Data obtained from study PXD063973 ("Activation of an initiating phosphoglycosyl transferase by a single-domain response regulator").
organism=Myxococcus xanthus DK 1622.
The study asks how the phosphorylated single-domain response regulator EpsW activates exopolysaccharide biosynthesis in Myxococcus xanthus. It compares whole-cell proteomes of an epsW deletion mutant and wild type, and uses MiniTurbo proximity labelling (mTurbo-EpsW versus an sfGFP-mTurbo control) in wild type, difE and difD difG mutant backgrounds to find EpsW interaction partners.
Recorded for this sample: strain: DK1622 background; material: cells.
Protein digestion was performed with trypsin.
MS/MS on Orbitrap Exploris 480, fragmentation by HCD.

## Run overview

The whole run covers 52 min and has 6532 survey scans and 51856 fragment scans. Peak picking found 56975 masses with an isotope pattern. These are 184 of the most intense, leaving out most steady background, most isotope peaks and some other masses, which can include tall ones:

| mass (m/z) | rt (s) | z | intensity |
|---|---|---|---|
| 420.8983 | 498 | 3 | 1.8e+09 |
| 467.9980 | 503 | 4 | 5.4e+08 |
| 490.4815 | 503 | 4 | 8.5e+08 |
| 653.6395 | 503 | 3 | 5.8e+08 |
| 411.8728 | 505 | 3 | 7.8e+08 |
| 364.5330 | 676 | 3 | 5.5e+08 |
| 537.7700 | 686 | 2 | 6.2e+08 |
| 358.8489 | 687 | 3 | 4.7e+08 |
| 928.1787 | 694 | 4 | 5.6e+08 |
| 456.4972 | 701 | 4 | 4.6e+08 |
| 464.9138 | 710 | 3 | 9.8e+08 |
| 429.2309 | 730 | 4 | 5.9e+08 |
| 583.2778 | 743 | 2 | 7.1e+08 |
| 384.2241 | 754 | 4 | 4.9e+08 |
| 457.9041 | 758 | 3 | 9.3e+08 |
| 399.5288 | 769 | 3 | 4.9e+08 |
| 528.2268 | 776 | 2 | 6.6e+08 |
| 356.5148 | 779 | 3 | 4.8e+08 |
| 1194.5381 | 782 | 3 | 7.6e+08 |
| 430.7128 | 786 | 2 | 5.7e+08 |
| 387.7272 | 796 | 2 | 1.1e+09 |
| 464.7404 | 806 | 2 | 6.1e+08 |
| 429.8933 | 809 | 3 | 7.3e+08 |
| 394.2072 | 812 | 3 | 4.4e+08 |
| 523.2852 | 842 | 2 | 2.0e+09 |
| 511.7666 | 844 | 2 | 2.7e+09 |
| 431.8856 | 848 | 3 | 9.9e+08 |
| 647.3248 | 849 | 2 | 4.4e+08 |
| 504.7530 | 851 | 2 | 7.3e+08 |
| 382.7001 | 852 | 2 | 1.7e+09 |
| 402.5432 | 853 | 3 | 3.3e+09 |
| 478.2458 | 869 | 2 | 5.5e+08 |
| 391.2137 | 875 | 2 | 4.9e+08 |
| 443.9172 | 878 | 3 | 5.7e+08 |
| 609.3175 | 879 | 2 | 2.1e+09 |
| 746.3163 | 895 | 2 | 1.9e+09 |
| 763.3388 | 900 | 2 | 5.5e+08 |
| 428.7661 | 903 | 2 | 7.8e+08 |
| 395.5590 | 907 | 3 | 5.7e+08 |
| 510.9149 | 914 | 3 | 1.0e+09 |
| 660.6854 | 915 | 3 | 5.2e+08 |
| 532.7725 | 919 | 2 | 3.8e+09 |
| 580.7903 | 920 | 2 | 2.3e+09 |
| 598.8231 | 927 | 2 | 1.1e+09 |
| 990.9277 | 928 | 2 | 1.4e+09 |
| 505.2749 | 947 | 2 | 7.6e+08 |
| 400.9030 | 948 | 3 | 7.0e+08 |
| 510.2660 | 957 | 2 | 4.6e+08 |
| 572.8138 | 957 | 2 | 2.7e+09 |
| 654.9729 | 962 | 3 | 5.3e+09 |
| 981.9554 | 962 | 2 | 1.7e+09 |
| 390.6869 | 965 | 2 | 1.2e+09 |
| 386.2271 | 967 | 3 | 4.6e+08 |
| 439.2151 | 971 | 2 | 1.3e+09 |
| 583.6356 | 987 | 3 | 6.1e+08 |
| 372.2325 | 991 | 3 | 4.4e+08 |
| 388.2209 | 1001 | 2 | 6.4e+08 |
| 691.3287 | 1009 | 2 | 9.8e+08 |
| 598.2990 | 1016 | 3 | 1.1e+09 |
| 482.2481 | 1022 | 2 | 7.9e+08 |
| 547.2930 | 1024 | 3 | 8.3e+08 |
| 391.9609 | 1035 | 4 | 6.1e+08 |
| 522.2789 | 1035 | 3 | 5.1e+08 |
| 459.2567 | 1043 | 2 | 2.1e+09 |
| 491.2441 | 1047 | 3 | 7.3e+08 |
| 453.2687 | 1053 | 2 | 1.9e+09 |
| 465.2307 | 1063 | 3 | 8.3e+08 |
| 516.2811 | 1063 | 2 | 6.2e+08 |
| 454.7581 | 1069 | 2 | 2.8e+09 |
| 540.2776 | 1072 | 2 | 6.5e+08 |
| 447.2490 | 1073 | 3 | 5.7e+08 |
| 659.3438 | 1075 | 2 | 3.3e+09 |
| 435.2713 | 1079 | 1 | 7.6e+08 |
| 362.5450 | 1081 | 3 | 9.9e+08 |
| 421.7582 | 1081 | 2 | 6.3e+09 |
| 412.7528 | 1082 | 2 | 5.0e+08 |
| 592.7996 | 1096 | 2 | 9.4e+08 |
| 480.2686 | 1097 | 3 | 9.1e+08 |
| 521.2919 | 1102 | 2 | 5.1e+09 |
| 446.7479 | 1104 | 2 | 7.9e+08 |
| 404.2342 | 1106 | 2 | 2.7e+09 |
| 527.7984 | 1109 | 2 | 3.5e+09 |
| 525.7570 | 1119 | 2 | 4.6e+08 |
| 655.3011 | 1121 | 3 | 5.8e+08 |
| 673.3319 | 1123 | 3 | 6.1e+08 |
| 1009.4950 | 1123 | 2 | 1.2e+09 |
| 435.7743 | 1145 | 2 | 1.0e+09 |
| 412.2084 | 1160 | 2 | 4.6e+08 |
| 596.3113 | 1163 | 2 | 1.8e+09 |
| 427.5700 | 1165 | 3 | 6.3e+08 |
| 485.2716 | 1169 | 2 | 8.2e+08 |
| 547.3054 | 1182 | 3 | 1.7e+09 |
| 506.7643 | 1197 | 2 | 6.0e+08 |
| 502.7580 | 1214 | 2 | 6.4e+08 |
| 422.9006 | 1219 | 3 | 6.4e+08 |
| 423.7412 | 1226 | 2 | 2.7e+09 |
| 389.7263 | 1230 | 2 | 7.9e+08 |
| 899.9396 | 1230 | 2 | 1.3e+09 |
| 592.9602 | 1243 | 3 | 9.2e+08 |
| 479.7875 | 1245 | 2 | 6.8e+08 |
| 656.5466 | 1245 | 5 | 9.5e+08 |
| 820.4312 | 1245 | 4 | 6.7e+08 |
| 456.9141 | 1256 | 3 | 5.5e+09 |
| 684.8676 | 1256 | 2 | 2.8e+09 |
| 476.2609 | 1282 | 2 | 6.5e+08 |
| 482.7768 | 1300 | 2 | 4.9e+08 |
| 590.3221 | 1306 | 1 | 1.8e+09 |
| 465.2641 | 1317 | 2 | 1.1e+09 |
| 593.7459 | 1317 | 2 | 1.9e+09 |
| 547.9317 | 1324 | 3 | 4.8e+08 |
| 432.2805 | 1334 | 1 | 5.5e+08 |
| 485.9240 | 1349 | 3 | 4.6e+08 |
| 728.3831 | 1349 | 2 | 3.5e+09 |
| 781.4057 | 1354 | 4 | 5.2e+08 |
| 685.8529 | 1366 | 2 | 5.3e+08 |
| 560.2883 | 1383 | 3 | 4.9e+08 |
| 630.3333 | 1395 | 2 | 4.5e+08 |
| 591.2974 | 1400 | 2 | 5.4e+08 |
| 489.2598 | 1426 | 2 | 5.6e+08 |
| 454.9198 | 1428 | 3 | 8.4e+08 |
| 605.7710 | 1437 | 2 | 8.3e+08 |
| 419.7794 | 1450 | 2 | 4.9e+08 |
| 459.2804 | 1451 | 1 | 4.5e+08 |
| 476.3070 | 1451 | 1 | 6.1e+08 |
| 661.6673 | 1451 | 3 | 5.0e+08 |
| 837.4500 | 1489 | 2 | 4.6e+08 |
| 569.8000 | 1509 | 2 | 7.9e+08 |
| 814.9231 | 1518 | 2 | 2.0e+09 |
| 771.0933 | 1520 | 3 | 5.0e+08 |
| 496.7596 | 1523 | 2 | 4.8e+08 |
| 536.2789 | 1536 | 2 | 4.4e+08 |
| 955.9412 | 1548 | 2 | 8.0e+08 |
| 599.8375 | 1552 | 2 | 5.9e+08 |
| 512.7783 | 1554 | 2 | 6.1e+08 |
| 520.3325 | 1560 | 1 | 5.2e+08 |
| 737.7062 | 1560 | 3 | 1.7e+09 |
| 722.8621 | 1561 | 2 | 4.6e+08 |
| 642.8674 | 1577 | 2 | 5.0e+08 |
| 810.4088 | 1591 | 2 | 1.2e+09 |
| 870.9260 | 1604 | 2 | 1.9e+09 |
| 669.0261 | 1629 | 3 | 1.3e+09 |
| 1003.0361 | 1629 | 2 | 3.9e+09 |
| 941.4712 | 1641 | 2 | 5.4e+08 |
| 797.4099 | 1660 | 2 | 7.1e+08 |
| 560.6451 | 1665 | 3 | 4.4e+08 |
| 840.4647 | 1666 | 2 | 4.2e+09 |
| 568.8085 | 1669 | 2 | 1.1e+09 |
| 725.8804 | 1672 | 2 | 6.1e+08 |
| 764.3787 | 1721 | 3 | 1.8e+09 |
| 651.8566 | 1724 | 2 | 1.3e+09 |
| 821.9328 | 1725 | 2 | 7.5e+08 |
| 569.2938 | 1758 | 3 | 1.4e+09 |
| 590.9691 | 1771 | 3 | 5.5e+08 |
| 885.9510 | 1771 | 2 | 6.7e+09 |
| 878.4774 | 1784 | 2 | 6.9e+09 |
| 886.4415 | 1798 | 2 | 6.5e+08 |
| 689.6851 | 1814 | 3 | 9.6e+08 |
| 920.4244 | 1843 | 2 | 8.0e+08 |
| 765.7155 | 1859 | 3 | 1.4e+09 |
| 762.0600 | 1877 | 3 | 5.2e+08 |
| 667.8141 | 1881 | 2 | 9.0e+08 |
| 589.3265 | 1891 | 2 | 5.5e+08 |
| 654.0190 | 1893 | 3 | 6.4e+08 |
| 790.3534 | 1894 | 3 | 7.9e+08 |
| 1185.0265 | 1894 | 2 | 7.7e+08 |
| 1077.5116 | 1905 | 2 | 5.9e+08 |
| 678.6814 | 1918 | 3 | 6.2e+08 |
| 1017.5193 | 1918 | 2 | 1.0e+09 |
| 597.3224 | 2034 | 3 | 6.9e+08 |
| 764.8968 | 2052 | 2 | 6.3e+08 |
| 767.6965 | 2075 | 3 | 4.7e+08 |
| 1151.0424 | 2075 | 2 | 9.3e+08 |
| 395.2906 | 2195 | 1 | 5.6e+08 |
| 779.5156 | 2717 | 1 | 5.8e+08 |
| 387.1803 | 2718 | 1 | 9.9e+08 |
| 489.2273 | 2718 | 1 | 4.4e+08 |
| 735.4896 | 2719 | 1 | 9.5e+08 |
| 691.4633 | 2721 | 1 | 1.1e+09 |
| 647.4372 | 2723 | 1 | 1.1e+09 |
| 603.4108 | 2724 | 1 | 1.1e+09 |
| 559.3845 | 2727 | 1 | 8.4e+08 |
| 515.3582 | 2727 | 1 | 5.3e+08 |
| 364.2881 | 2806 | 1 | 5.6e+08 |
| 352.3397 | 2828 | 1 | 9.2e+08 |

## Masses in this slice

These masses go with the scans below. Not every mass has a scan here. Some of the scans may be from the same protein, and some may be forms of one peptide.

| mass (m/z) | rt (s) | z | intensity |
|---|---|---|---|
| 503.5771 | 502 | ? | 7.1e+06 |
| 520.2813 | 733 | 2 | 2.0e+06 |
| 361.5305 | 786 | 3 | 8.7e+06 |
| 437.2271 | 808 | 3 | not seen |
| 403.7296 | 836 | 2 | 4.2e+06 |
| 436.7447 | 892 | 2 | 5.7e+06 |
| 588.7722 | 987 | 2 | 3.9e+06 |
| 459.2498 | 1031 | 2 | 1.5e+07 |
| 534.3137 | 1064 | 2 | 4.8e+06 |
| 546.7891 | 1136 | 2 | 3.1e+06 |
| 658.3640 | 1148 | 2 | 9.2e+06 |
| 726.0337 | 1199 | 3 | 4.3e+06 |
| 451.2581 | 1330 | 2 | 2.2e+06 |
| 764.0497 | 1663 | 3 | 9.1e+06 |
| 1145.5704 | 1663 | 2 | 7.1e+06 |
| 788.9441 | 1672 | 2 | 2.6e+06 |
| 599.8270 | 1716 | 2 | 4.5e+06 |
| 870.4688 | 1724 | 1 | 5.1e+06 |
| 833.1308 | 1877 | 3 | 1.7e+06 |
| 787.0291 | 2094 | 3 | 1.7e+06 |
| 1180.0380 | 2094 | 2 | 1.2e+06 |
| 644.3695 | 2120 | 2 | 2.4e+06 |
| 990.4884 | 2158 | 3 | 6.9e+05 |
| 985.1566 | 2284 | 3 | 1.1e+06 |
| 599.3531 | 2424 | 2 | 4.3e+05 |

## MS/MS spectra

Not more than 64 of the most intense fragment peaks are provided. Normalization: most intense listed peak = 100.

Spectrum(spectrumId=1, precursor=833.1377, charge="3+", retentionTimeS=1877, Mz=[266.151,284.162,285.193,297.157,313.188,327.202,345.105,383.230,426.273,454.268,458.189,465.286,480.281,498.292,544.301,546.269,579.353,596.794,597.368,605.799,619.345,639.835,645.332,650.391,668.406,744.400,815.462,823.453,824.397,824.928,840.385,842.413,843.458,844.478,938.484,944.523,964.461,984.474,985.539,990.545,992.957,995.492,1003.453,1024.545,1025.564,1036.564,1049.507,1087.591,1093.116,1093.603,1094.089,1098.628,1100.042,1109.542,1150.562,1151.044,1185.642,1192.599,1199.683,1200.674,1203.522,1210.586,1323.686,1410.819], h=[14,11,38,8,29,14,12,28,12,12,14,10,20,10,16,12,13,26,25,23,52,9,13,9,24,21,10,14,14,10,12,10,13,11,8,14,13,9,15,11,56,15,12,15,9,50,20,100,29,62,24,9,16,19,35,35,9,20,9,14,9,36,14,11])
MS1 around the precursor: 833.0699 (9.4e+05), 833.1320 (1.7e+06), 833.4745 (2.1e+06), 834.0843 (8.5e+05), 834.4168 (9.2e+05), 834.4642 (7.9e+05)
Best hit: VGGVIGQSLTEQKIPFVVVEQNR
Estimated confidence: very likely
Peak labels:
285.193,a4
313.188,b4
327.202,int GGVI
426.273,b5
465.286,b6-H2O
544.301,y9^2+
546.269,y4
645.332,y5
744.400,y6
843.458,y7
990.545,y8
1024.545,b11-NH3
1036.564,y18^2+
1087.591,y9
1093.116,y19^2+
1200.674,y10
1410.819,b14

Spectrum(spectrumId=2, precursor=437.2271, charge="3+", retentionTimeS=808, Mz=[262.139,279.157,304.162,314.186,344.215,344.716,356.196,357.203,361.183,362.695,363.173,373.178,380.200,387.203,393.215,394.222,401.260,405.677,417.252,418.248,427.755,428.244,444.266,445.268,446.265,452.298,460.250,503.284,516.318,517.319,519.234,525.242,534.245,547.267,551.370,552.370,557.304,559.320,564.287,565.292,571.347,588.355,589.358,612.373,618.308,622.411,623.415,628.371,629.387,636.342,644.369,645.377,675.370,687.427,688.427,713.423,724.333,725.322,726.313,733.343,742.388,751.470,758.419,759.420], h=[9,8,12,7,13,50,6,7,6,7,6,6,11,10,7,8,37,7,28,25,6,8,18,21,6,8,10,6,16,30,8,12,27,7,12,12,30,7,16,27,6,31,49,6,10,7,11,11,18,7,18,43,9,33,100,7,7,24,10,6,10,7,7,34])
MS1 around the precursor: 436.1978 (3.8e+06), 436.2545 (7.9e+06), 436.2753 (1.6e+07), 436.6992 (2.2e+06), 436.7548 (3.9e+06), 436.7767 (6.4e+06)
Best hit: LKATYDDLQDK
Estimated confidence: very likely
Peak labels:
262.139,y2
373.178,y3-NH3
503.284,y4
559.320,b5-H2O
618.308,y5
733.343,y6
Probably mixed in: RPVVVAQPVEGR [z=3] - y3 361.183, b4 452.298, y4 460.250, b5 551.370, y5 557.304

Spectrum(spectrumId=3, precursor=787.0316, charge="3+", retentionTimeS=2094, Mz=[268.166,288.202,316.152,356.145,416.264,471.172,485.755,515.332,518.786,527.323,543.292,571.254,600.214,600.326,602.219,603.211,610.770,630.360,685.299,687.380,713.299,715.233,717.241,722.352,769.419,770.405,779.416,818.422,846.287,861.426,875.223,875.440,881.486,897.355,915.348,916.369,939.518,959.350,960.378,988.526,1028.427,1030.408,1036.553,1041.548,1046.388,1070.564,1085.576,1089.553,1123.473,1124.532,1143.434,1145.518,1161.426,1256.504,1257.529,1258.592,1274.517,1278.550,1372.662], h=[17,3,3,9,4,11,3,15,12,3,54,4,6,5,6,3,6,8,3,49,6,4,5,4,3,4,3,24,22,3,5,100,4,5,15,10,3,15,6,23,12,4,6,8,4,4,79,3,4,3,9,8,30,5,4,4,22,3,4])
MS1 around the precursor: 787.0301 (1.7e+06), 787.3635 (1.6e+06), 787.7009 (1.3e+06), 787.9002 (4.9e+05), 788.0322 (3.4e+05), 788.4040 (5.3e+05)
Best hit: MDPEEDELSDLPIGMGDVQLR
Estimated confidence: near certain
Peak labels:
268.166,int PIG
288.202,y2
316.152,int LSD
356.145,int PEE
416.264,y3
471.172,int DPEE
485.755,y9-H2O^2+
515.332,y4
543.292,y10^2+
571.254,int PIGMGD
600.214,int PEEDE
602.219,b5
630.360,y5
687.380,y6
713.299,int PEEDEL
717.241,b6
818.422,y7
846.287,b7
875.440,y8
988.526,y9
1046.388,b9
1085.576,y10
1143.434,b10-H2O
1161.426,b10
1256.504,b11-H2O
1274.517,b11

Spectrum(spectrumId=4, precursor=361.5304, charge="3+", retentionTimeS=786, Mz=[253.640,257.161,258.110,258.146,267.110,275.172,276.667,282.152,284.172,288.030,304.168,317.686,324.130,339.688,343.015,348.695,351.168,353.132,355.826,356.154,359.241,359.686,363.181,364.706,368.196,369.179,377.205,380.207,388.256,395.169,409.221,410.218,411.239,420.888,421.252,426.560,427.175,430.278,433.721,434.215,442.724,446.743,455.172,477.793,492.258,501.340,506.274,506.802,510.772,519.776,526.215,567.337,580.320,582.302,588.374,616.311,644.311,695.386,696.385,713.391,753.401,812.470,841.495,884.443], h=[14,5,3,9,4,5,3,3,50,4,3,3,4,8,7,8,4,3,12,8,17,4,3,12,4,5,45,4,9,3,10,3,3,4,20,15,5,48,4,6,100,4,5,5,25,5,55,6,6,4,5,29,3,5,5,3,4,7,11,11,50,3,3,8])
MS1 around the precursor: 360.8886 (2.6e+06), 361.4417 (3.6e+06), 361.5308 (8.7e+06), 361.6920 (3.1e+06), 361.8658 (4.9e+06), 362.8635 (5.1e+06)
Best hit: VVMGEHALAR
Estimated confidence: near certain
Peak labels:
267.110,int EH
284.172,y5^2+
324.130,int GEH
339.688,y6-H2O^2+
348.695,y6^2+
359.241,y3
368.196,y7-H2O^2+
377.205,y7^2+
395.169,int GEHA
410.218,b8-H2O^2+
430.278,y4
433.721,y8-H2O^2+
434.215,y8-NH3^2+
442.724,y8^2+
455.172,int MGEH
492.258,y9^2+
567.337,y5
696.385,y6
753.401,y7
884.443,y8
Probably mixed in: KHNLSLLQK [z=3] - y2 275.172, b3 380.207, y3 388.256, y4 501.340, b5 580.320, y5 588.374

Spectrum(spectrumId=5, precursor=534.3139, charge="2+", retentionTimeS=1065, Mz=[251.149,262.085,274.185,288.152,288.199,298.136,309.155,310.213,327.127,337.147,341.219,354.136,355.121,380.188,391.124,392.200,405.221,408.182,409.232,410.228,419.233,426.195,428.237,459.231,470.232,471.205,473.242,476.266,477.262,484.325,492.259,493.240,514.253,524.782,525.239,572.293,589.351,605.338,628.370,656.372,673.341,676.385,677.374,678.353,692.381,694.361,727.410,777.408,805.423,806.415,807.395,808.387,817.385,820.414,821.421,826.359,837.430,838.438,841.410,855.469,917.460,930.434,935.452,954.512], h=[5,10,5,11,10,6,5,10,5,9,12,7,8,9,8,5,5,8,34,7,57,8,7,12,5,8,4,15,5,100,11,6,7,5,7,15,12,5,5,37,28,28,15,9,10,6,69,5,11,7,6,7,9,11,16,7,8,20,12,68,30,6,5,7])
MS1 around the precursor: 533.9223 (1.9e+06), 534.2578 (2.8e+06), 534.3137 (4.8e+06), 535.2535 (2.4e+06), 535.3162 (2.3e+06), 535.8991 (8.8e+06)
Best hit: IVQAGDPVLR
Estimated confidence: near certain
Peak labels:
310.213,int PVL
341.219,b3
419.233,y8-H2O^2+
428.237,y8^2+
484.325,y4
656.372,y6
727.410,y7
838.438,y8-NH3
855.469,y8
Probably mixed in: M(ox)NESIAMVR [z=2] - b2 262.085, y2 274.185, y4 476.266, y5 589.351, y6 676.385, y7 805.423

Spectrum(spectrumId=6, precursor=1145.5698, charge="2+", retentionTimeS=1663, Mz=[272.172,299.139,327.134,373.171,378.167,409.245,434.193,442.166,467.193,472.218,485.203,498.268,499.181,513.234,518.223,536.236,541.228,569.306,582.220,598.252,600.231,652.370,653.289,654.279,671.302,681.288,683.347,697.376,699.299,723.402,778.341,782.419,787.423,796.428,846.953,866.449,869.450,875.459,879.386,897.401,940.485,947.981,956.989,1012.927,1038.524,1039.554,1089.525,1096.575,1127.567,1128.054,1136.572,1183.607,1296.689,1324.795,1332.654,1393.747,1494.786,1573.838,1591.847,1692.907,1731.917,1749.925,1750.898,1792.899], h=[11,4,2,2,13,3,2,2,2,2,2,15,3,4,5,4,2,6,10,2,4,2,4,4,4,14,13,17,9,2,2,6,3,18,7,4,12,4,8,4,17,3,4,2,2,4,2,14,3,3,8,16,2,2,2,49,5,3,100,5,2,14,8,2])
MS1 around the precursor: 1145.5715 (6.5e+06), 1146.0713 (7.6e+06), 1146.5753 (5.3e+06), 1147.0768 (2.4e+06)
Best hit: VDYYGTPTPLSGVASVNAPEPR
Estimated confidence: near certain
Peak labels:
272.172,y2
299.139,int YY-CO
327.134,int YY
378.167,b3
409.245,int PTPL
485.203,int YYGT
498.268,y4
499.181,int DYYG
513.234,a4
541.228,b4
569.306,y5
598.252,b5
671.302,a6
681.288,b6-H2O
683.347,y6
697.376,y14^2+
699.299,b6
778.341,b7-H2O
782.419,y7
787.423,y16-H2O^2+
796.428,y16^2+
846.953,y17^2+
866.449,y18-H2O^2+
869.450,y8
875.459,y18^2+
879.386,b8-H2O
897.401,b8
940.485,y9
947.981,y19-H2O^2+
956.989,y19^2+
1038.524,y20^2+
1039.554,y10
1089.525,b10-H2O
1096.575,y11
1136.572,parent-H2O^2+
1183.607,y12
1296.689,y13
1332.654,b13-H2O
1393.747,y14
1494.786,y15
1573.838,y16-H2O
1591.847,y16
1692.907,y17
1731.917,y18-H2O
1749.925,y18

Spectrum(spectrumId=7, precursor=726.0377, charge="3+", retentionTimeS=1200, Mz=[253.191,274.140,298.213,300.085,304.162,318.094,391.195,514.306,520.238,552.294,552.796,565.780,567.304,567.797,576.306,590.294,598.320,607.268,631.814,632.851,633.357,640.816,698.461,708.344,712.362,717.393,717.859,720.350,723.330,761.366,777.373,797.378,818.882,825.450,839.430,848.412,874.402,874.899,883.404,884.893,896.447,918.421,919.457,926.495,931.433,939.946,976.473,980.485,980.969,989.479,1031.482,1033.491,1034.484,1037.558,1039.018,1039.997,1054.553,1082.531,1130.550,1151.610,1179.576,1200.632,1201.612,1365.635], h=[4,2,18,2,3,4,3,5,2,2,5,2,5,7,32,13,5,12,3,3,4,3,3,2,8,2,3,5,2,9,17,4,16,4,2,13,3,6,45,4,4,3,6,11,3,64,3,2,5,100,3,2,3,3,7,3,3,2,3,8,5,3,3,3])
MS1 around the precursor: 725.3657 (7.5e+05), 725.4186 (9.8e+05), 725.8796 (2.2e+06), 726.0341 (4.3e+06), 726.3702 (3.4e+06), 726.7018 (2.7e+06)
Best hit: VVVIEDRPEYQAGLSESER
Estimated confidence: near certain
Peak labels:
298.213,b3
304.162,y2
391.195,y3
520.238,y4
607.268,y5
720.350,y6
761.366,y13^2+
777.373,y7
818.882,y14^2+
848.412,y8
874.402,y15-H2O^2+
874.899,y15-NH3^2+
883.404,y15^2+
931.433,y16-NH3^2+
939.946,y16^2+
976.473,y9
980.485,y17-H2O^2+
980.969,y17-NH3^2+
989.479,y17^2+
1037.558,b9
1039.018,y18^2+
1200.632,b10
1365.635,y12

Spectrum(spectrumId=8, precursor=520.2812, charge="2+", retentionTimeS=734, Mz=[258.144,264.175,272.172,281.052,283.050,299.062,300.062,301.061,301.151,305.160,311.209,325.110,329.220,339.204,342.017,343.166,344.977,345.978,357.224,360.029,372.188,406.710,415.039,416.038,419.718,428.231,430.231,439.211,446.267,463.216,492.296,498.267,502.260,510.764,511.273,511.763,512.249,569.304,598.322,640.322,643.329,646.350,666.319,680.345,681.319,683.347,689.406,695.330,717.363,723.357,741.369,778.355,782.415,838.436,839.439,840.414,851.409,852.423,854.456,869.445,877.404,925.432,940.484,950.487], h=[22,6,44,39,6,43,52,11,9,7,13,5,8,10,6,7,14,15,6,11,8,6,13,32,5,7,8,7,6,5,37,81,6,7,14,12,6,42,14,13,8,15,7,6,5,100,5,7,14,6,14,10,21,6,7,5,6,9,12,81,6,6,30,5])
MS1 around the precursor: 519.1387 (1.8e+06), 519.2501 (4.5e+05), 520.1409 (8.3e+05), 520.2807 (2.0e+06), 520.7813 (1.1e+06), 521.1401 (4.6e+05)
Against scan 6, the neutral mass is about 1250.58 Da lighter. Shared peaks include that scan's y2, y4, y5, y6, y7, y8 and y9.
Best hit: VASVNAPEPR
Estimated confidence: near certain
Peak labels:
258.144,b3
272.172,y2
301.151,int SVN
339.204,b4-H2O
372.188,int ASVN
498.267,y4
511.273,parent-H2O^2+
511.763,parent-NH3^2+
569.304,y5
666.319,y6-NH3
683.347,y6
782.415,y7
852.423,y8-NH3
869.445,y8
940.484,y9

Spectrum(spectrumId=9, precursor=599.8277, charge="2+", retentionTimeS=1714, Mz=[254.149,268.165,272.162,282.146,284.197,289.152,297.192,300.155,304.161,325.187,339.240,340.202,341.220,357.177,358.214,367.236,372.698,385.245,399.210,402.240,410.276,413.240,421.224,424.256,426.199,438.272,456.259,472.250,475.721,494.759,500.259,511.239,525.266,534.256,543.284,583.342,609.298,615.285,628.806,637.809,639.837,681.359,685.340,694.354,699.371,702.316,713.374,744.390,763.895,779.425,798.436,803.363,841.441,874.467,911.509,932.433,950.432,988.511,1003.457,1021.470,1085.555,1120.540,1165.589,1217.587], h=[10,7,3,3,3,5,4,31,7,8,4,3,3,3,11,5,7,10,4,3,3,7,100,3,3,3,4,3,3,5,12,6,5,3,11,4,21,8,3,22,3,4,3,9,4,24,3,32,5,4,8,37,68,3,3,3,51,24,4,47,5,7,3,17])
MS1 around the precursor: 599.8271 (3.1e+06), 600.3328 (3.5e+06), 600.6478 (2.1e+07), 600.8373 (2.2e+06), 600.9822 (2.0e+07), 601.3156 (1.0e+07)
Best hit: LPFPPLTEER
Estimated confidence: near certain
Peak labels:
304.161,y2
340.202,b3-H2O
358.214,b3
372.698,y6^2+
421.224,y7^2+
494.759,y8^2+
534.256,y4
543.284,y9^2+
744.390,y6
841.441,y7
988.511,y8
1085.555,y9

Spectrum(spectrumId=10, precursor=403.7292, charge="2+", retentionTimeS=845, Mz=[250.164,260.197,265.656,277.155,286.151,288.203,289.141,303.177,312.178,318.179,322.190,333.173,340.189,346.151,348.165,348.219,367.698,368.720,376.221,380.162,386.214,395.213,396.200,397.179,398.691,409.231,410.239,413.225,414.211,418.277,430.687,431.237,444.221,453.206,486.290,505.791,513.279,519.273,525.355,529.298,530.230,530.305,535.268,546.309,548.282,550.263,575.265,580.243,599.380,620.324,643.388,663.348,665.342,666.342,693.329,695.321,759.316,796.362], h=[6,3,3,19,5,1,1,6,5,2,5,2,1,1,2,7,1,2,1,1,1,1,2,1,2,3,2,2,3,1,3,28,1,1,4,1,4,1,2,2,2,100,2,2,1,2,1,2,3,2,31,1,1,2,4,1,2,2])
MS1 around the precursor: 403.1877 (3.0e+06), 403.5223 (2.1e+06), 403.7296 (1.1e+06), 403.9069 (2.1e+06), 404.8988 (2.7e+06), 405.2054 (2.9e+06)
Best hit: YLVAGGAR
Estimated confidence: near certain
Peak labels:
265.656,y6^2+
277.155,b2
286.151,y3-NH3
303.177,y3
376.221,b3
395.213,parent-NH3^2+
414.211,y5-NH3
431.237,y5
513.279,y6-NH3
530.305,y6
643.388,y7

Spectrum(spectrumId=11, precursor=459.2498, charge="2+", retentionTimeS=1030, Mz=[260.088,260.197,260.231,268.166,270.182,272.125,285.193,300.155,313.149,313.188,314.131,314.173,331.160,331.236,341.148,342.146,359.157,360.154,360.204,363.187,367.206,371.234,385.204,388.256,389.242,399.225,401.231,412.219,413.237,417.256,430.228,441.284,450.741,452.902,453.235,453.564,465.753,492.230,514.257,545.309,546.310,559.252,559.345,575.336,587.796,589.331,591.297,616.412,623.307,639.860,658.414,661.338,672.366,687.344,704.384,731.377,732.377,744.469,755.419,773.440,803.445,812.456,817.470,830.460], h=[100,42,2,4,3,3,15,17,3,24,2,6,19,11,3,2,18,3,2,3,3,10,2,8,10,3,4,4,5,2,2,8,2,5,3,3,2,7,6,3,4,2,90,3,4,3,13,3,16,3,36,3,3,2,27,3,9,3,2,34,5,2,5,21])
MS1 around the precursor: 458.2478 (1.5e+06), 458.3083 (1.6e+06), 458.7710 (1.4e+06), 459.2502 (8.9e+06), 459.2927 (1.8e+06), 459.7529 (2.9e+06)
Best hit: SGDVVAELK
Estimated confidence: near certain
Peak labels:
260.088,b3
260.197,y2
270.182,int VVA
272.125,int GDV
300.155,int VAE
314.173,int DVV
331.160,a4
341.148,b4-H2O
359.157,b4
389.242,y3
399.225,int VVAE
413.237,int VAEL
450.741,parent-NH3^2+
559.345,y5
658.414,y6
773.440,y7
812.456,y8-H2O
830.460,y8

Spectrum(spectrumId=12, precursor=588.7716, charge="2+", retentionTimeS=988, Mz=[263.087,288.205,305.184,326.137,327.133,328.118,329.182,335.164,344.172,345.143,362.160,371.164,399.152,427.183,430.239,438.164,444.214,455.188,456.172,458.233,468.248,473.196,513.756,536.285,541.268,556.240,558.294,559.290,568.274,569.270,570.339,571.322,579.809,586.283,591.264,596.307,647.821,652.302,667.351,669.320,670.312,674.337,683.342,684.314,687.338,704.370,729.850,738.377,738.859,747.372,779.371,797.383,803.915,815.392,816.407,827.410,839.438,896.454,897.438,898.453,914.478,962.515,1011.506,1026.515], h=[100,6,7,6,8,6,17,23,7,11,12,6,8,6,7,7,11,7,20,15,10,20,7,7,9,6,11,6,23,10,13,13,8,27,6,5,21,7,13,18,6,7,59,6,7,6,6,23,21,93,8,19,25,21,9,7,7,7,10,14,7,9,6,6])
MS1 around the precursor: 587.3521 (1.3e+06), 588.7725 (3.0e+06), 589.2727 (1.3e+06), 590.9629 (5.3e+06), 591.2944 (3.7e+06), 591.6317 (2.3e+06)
Best hit: QTDAGITQVDE
Estimated confidence: near certain
Peak labels:
263.087,y2
327.133,b3-H2O
328.118,b3-NH3
329.182,int TQV
345.143,b3
362.160,y3
399.152,b4-NH3
455.188,b5-H2O
456.172,b5-NH3
473.196,b5
568.274,b6-H2O
586.283,b6
591.264,y5
669.320,b7-H2O
670.312,b7-NH3
687.338,b7
797.383,b8-H2O
815.392,b8
896.454,b9-H2O
897.438,b9-NH3

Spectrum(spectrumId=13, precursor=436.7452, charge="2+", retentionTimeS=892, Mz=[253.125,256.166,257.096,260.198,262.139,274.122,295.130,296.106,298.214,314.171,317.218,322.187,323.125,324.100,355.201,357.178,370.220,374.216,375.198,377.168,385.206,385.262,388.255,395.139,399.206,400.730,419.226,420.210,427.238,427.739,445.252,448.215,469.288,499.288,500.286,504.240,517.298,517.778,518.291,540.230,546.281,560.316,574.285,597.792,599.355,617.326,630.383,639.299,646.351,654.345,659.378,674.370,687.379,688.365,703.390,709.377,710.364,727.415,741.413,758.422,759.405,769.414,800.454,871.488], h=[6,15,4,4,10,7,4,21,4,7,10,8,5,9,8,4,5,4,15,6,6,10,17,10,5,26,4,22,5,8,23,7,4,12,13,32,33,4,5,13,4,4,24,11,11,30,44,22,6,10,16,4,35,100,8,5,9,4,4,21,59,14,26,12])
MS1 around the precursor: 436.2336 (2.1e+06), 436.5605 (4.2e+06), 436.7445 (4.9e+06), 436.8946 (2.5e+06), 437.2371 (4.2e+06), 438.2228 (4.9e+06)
Best hit: LAALEAER
Estimated confidence: very likely
Peak labels:
256.166,b3
314.171,int ALE
375.198,y3
385.206,int AALE
427.739,parent-H2O^2+
504.240,y4
617.326,y5
688.365,y6
759.405,y7

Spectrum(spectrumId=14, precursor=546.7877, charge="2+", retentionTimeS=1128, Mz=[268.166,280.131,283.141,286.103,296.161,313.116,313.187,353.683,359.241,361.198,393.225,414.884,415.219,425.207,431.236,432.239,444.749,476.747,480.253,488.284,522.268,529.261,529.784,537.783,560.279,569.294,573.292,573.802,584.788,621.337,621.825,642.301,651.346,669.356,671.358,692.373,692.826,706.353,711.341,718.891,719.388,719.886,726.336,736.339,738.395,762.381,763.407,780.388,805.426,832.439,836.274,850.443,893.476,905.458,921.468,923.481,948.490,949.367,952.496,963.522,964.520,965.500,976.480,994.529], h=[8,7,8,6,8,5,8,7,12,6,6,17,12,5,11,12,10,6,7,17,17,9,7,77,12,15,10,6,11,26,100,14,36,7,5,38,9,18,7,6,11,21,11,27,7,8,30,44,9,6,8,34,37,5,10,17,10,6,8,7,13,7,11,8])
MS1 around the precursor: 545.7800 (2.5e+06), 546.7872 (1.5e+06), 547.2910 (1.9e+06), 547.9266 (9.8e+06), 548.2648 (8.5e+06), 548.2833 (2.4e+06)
Best hit: QAIEYEIAR
Estimated confidence: near certain
Peak labels:
296.161,b3-NH3
313.187,b3
359.241,y3
425.207,b4-NH3
488.284,y4
537.783,parent-H2O^2+
651.346,y5
762.381,y6-H2O
780.388,y6
893.476,y7
964.520,y8

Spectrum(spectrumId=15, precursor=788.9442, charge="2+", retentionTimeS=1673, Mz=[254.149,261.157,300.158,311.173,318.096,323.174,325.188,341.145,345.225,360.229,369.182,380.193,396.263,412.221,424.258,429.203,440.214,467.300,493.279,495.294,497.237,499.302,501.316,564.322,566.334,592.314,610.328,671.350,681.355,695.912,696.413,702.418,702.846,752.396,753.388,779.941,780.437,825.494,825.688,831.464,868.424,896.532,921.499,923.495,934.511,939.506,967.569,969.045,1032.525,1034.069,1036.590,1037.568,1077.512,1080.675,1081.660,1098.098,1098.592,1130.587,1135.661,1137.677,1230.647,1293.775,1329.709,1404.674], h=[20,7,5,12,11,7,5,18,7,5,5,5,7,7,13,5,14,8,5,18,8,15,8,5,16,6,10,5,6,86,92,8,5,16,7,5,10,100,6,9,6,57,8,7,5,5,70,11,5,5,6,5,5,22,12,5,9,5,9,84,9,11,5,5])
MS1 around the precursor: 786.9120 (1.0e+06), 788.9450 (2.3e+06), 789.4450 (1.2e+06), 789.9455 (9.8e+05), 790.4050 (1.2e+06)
Best hit: DAPGVGLAAPQVGVGLR
Estimated confidence: near certain
Peak labels:
254.149,int PGV
311.173,int PGVG
325.188,int PQV
341.145,b4
345.225,y3
412.221,a5
424.258,int PGVGL
440.214,b5
495.294,int PGVGLA
497.237,b6
501.316,y5
592.314,b7-H2O
681.355,b8
695.912,y15^2+
696.413,y15^2+ iso1
752.396,b9
779.941,parent-H2O^2+
780.437,parent-NH3^2+
825.494,y8
896.532,y9
967.569,y10
1137.677,y12
1293.775,y14

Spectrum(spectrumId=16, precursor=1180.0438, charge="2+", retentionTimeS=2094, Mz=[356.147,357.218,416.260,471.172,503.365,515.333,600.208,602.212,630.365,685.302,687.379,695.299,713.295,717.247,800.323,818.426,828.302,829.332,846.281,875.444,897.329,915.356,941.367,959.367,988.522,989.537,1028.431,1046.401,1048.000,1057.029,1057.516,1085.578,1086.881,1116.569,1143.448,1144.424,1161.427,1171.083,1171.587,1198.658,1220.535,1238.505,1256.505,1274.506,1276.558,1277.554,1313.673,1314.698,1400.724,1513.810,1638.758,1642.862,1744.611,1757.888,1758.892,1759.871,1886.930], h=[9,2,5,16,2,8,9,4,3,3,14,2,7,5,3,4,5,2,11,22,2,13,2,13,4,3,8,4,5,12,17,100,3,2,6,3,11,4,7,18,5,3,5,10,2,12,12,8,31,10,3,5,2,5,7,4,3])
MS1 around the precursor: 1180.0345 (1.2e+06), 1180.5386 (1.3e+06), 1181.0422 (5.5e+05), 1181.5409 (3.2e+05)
The same neutral mass as scan 3, in a different charge state and at about the same time. The peaks in common include scan 3's y3, y4, y5, y6, y7, y8, y9 and y10.
Best hit: MDPEEDELSDLPIGMGDVQLR
Estimated confidence: near certain
Peak labels:
356.147,int PEE
416.260,y3
471.172,int DPEE
515.333,y4
602.212,b5
630.365,y5
687.379,y6
713.295,int PEEDEL
717.247,b6
818.426,y7
846.281,b7
875.444,y8
941.367,b8-H2O
959.367,b8
988.522,y9
1046.401,b9
1048.000,y19-H2O^2+
1057.029,y19^2+
1085.578,y10
1161.427,b10
1198.658,y11
1256.505,b11-H2O
1274.506,b11
1313.673,y12
1400.724,y13
1513.810,y14
1642.862,y15
1757.888,y16
1758.892,y16 iso1
1886.930,y17

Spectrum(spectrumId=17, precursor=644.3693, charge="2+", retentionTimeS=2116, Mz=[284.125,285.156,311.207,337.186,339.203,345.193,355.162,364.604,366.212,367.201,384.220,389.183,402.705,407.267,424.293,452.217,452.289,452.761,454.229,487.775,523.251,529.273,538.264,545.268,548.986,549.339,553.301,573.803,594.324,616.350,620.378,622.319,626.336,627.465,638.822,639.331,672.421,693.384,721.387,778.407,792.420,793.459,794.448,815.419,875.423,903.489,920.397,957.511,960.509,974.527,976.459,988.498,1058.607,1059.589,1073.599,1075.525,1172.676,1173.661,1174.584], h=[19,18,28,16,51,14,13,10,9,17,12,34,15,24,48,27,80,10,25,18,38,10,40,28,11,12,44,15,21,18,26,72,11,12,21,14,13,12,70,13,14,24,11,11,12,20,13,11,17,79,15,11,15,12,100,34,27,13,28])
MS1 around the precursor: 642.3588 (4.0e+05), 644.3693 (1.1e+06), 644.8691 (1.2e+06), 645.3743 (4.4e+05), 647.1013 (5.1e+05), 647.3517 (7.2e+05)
Best hit: AGPLLPAPADAVVP
Estimated confidence: near certain
Peak labels:
284.125,int PAD
311.207,a4
337.186,int PAPA
339.203,b4
355.162,int APAD
424.293,a5
452.217,int PAPAD
452.289,b5
454.229,int PADAV
523.251,int PAPADA
549.339,b6
553.301,y6-H2O
620.378,b7
721.387,y8-H2O
903.489,b10
974.527,b11
1073.599,b12
1172.676,b13

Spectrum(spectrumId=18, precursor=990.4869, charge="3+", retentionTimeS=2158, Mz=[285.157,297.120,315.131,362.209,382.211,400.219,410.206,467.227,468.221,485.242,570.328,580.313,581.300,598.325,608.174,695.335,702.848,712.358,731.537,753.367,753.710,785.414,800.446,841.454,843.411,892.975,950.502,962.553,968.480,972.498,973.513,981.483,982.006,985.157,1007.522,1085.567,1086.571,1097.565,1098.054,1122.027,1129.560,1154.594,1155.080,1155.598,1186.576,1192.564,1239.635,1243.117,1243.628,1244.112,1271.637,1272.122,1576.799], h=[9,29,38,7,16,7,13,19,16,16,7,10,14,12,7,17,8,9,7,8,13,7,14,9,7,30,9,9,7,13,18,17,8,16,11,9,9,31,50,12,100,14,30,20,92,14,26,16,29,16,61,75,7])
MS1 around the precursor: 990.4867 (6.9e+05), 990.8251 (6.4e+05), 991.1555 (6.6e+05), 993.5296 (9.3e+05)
Best hit: EANLGINPM(ox)NDGEMIRLPFPPLTEER
Estimated confidence: very likely
Peak labels:
285.157,int NLG
297.120,b3-H2O
315.131,b3
382.211,int GINP
410.206,b4-H2O
467.227,b5-H2O
468.221,b5-NH3
485.242,b5
570.328,a6
580.313,b6-H2O
581.300,b6-NH3
598.325,b6
695.335,b7-NH3
712.358,b7
841.454,y7
892.975,y15^2+
950.502,y16^2+
1007.522,y17^2+
1085.567,y9
1086.571,y9 iso1
1097.565,y19-CH4SO^2+
1129.560,y19^2+
1186.576,y20^2+
1239.635,y22-CH4SO^2+
1243.117,y21^2+
1243.628,y21^2+ iso1
1271.637,y22^2+

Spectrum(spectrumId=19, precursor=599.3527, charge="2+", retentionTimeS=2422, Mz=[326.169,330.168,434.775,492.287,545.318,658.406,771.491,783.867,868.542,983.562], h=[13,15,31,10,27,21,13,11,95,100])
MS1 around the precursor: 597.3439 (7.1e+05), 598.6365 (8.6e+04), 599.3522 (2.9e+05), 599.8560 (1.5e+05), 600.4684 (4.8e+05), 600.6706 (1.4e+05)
Best hit: TIDPLLAWLR
Estimated confidence: near certain
Peak labels:
326.169,int IDP
330.168,b3
434.775,y7^2+
492.287,y8^2+
545.318,y4
658.406,y5
771.491,y6
868.542,y7
983.562,y8

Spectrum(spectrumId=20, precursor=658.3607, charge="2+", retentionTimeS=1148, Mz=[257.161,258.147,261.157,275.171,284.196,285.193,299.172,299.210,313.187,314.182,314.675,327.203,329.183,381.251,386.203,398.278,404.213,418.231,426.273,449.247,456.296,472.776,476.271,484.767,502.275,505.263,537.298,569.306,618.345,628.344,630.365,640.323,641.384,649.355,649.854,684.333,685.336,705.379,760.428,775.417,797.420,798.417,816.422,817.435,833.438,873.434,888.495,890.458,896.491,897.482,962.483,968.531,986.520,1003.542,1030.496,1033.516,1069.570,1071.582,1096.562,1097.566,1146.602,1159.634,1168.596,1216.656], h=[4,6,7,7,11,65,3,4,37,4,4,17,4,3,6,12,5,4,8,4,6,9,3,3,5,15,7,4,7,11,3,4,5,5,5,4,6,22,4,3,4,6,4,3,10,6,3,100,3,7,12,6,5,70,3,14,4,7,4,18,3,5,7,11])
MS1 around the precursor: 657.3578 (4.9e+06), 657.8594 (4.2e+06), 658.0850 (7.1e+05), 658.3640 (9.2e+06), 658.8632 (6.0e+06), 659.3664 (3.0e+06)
Against scan 1, the neutral mass is about 1181.68 Da lighter. Recurring here: scan 1's b4 and b5. Moved by the same mass, divided by the ion's charge: scan 1's y19^2+ to 502.275 (y9^2+ here).
Best hit: VGGVIGQSLTEQK
Estimated confidence: very likely
Peak labels:
257.161,y2-H2O
258.147,y2-NH3
275.171,y2
285.193,a4
299.172,int IGQ
313.187,b4
327.203,int GGVI
329.183,int QSL
386.203,y3-H2O
398.278,a5
404.213,y3
426.273,b5
502.275,y9^2+
505.263,y4
618.345,y5
649.355,parent-H2O^2+
649.854,parent-NH3^2+
705.379,y6
833.438,y7
873.434,y8-NH3
890.458,y8
986.520,y9-NH3
1003.542,y9
1159.634,y11
1216.656,y12
Probably mixed in: SRPIDDIVAEAK [z=2] - y4 418.231, b5 569.306, b6 684.333, b7 797.420, b10 1096.562

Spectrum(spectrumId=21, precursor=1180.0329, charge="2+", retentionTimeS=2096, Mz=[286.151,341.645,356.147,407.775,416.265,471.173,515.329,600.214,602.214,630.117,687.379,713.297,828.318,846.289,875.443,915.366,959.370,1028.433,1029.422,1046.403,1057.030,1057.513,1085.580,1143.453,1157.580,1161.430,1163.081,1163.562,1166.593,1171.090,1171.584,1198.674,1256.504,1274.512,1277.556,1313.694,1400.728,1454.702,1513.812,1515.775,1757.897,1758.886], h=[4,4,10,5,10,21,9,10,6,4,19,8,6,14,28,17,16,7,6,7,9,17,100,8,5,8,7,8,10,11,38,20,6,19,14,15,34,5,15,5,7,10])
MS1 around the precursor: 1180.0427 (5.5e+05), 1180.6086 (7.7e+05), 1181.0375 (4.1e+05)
Same neutral mass as scan 3, at another charge and at about the same time. Shared peaks include scan 3's b9, b10, b11, y3, y4, y6, y8 and y10.
Best hit: MDPEEDELSDLPIGMGDVQLR
Estimated confidence: very likely
Peak labels:
356.147,int PEE
416.265,y3
471.173,int DPEE
515.329,y4
600.214,int PEEDE
602.214,b5
687.379,y6
713.297,int PEEDEL
846.289,b7
875.443,y8
959.370,b8
1046.403,b9
1085.580,y10
1161.430,b10
1198.674,y11
1256.504,b11-H2O
1274.512,b11
1313.694,y12
1400.728,y13
1513.812,y14
1757.897,y16
1758.886,y16 iso1

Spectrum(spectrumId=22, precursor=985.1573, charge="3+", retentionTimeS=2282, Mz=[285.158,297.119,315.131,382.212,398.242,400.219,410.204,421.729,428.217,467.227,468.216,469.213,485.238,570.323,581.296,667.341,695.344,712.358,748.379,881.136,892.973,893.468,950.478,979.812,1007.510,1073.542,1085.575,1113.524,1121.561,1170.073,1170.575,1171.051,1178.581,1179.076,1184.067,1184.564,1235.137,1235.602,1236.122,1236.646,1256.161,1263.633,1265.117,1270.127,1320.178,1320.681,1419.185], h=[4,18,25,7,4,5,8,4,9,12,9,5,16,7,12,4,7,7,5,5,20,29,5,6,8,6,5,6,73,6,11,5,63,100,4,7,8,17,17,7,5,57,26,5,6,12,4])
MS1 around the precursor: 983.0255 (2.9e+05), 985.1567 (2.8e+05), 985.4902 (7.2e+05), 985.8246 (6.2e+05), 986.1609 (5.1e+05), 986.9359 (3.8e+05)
Compared with scan 18, the neutral mass is about 15.99 Da lighter. Shared peaks include scan 18's b3, b5, b7, y9, y15^2+ and y17^2+. Shifted by that mass, divided by the ion's charge: that scan's y19^2+ to 1121.561, y20^2+ to 1178.581, y21^2+ to 1235.137, y22^2+ to 1263.633.
Best hit: EANLGINPMNDGEMIRLPFPPLTEER
Estimated confidence: very likely
Peak labels:
285.158,int NLG
297.119,b3-H2O
315.131,b3
382.212,int GINP
398.242,int NLGI
400.219,a4
410.204,b4-H2O
428.217,b4
467.227,b5-H2O
468.216,b5-NH3
485.238,b5
581.296,b6-NH3
695.344,b7-NH3
712.358,b7
892.973,y15^2+
893.468,y15^2+ iso1
950.478,y16^2+
1007.510,y17^2+
1085.575,y9
1121.561,y19^2+
1170.073,y20-NH3^2+
1170.575,y20-NH3^2+ iso1
1178.581,y20^2+
1179.076,y20^2+ iso1
1235.137,y21^2+
1263.633,y22^2+
1320.178,y23^2+
1320.681,y23^2+ iso1

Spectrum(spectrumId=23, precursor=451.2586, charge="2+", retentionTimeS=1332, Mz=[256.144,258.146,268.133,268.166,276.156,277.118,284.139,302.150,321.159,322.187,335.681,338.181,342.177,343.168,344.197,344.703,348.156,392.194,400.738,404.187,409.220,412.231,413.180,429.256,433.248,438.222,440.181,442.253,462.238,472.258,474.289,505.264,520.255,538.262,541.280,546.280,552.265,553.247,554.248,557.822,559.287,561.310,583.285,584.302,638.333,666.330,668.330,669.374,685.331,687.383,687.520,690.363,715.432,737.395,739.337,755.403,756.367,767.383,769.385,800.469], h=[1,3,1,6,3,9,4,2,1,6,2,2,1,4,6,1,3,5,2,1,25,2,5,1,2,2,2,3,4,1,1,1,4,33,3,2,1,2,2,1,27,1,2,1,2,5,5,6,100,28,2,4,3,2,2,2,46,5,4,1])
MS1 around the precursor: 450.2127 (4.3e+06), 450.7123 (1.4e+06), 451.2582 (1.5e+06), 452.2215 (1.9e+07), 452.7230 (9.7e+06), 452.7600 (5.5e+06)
Best hit: TIKPWEK
Estimated confidence: near certain
Peak labels:
258.146,y2-H2O
276.156,y2
335.681,y5-NH3^2+
344.197,y5^2+
400.738,y6^2+
413.180,int PWE
442.253,parent-H2O^2+
462.238,y3
541.280,y4-H2O
559.287,y4
669.374,y5-H2O
687.383,y5
737.395,b6-H2O
755.403,b6
800.469,y6

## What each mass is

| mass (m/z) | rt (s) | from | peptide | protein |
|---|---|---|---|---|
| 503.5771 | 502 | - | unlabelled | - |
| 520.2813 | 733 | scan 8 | VASVNAPEPR | frr |
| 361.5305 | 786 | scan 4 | VVMGEHALAR | Potassium efflux system family protein (Q1DA42) |
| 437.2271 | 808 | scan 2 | LKATYDDLQDK | Chemotaxis MotB protein (Q1CWS3) |
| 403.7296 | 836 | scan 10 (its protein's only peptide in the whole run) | YLVAGGAR | Uncharacterized protein (Q1DAA9) (rests on one peptide) |
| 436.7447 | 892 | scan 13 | LAALEAER | Chemotaxis MotB protein (Q1CWS3) |
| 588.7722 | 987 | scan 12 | QTDAGITQVDE | frr |
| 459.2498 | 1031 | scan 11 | SGDVVAELK | frr |
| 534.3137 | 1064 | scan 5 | IVQAGDPVLR | def |
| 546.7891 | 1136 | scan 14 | QAIEYEIAR | gatB |
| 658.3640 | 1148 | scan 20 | VGGVIGQSLTEQK | Potassium efflux system family protein (Q1DA42) |
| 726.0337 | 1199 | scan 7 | VVVIEDRPEYQAGLSESER | def |
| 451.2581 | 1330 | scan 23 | TIKPWEK | frr |
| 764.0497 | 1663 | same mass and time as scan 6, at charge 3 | VDYYGTPTPLSGVASVNAPEPR | frr |
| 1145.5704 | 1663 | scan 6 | VDYYGTPTPLSGVASVNAPEPR | frr |
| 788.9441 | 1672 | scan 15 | DAPGVGLAAPQVGVGLR | def |
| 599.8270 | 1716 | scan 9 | LPFPPLTEER | frr |
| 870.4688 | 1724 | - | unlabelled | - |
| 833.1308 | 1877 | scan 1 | VGGVIGQSLTEQKIPFVVVEQNR | Potassium efflux system family protein (Q1DA42) |
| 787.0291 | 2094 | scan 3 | MDPEEDELSDLPIGMGDVQLR | Potassium efflux system family protein (Q1DA42) |
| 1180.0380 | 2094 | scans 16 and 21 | MDPEEDELSDLPIGMGDVQLR | Potassium efflux system family protein (Q1DA42) |
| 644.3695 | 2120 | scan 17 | AGPLLPAPADAVVP | Potassium efflux system family protein (Q1DA42) |
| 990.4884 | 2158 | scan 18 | EANLGINPM(ox)NDGEMIRLPFPPLTEER | frr |
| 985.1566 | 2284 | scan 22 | EANLGINPMNDGEMIRLPFPPLTEER | frr |
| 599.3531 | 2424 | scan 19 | TIDPLLAWLR | Potassium efflux system family protein (Q1DA42) |

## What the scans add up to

- Scans 1, 3, 4, 16, 17, 19, 20 and 21: 6 peptides of Potassium efflux system family protein (MXAN_2260, Q1DA42). These scans cover residues 393-402, 411-431, 442-464, 546-555 and 570-583 of its 583 residues.
- Scans 2 and 13: 2 peptides of Chemotaxis MotB protein (MXAN_7037, Q1CWS3). These scans cover residues 75-82 and 113-123 of its 295 residues.
- Scans 5, 7 and 15: 3 peptides of Peptide deformylase (def, Q1D6Y1). These scans cover residues 5-14 and 43-78 of its 201 residues.
- Scans 6, 8, 9, 11, 12, 18, 22 and 23: 7 peptides of Ribosome-recycling factor (frr, Q1D1I2). These scans cover residues 2-10, 42-63, 66-72, 84-109 and 163-173 of its 185 residues.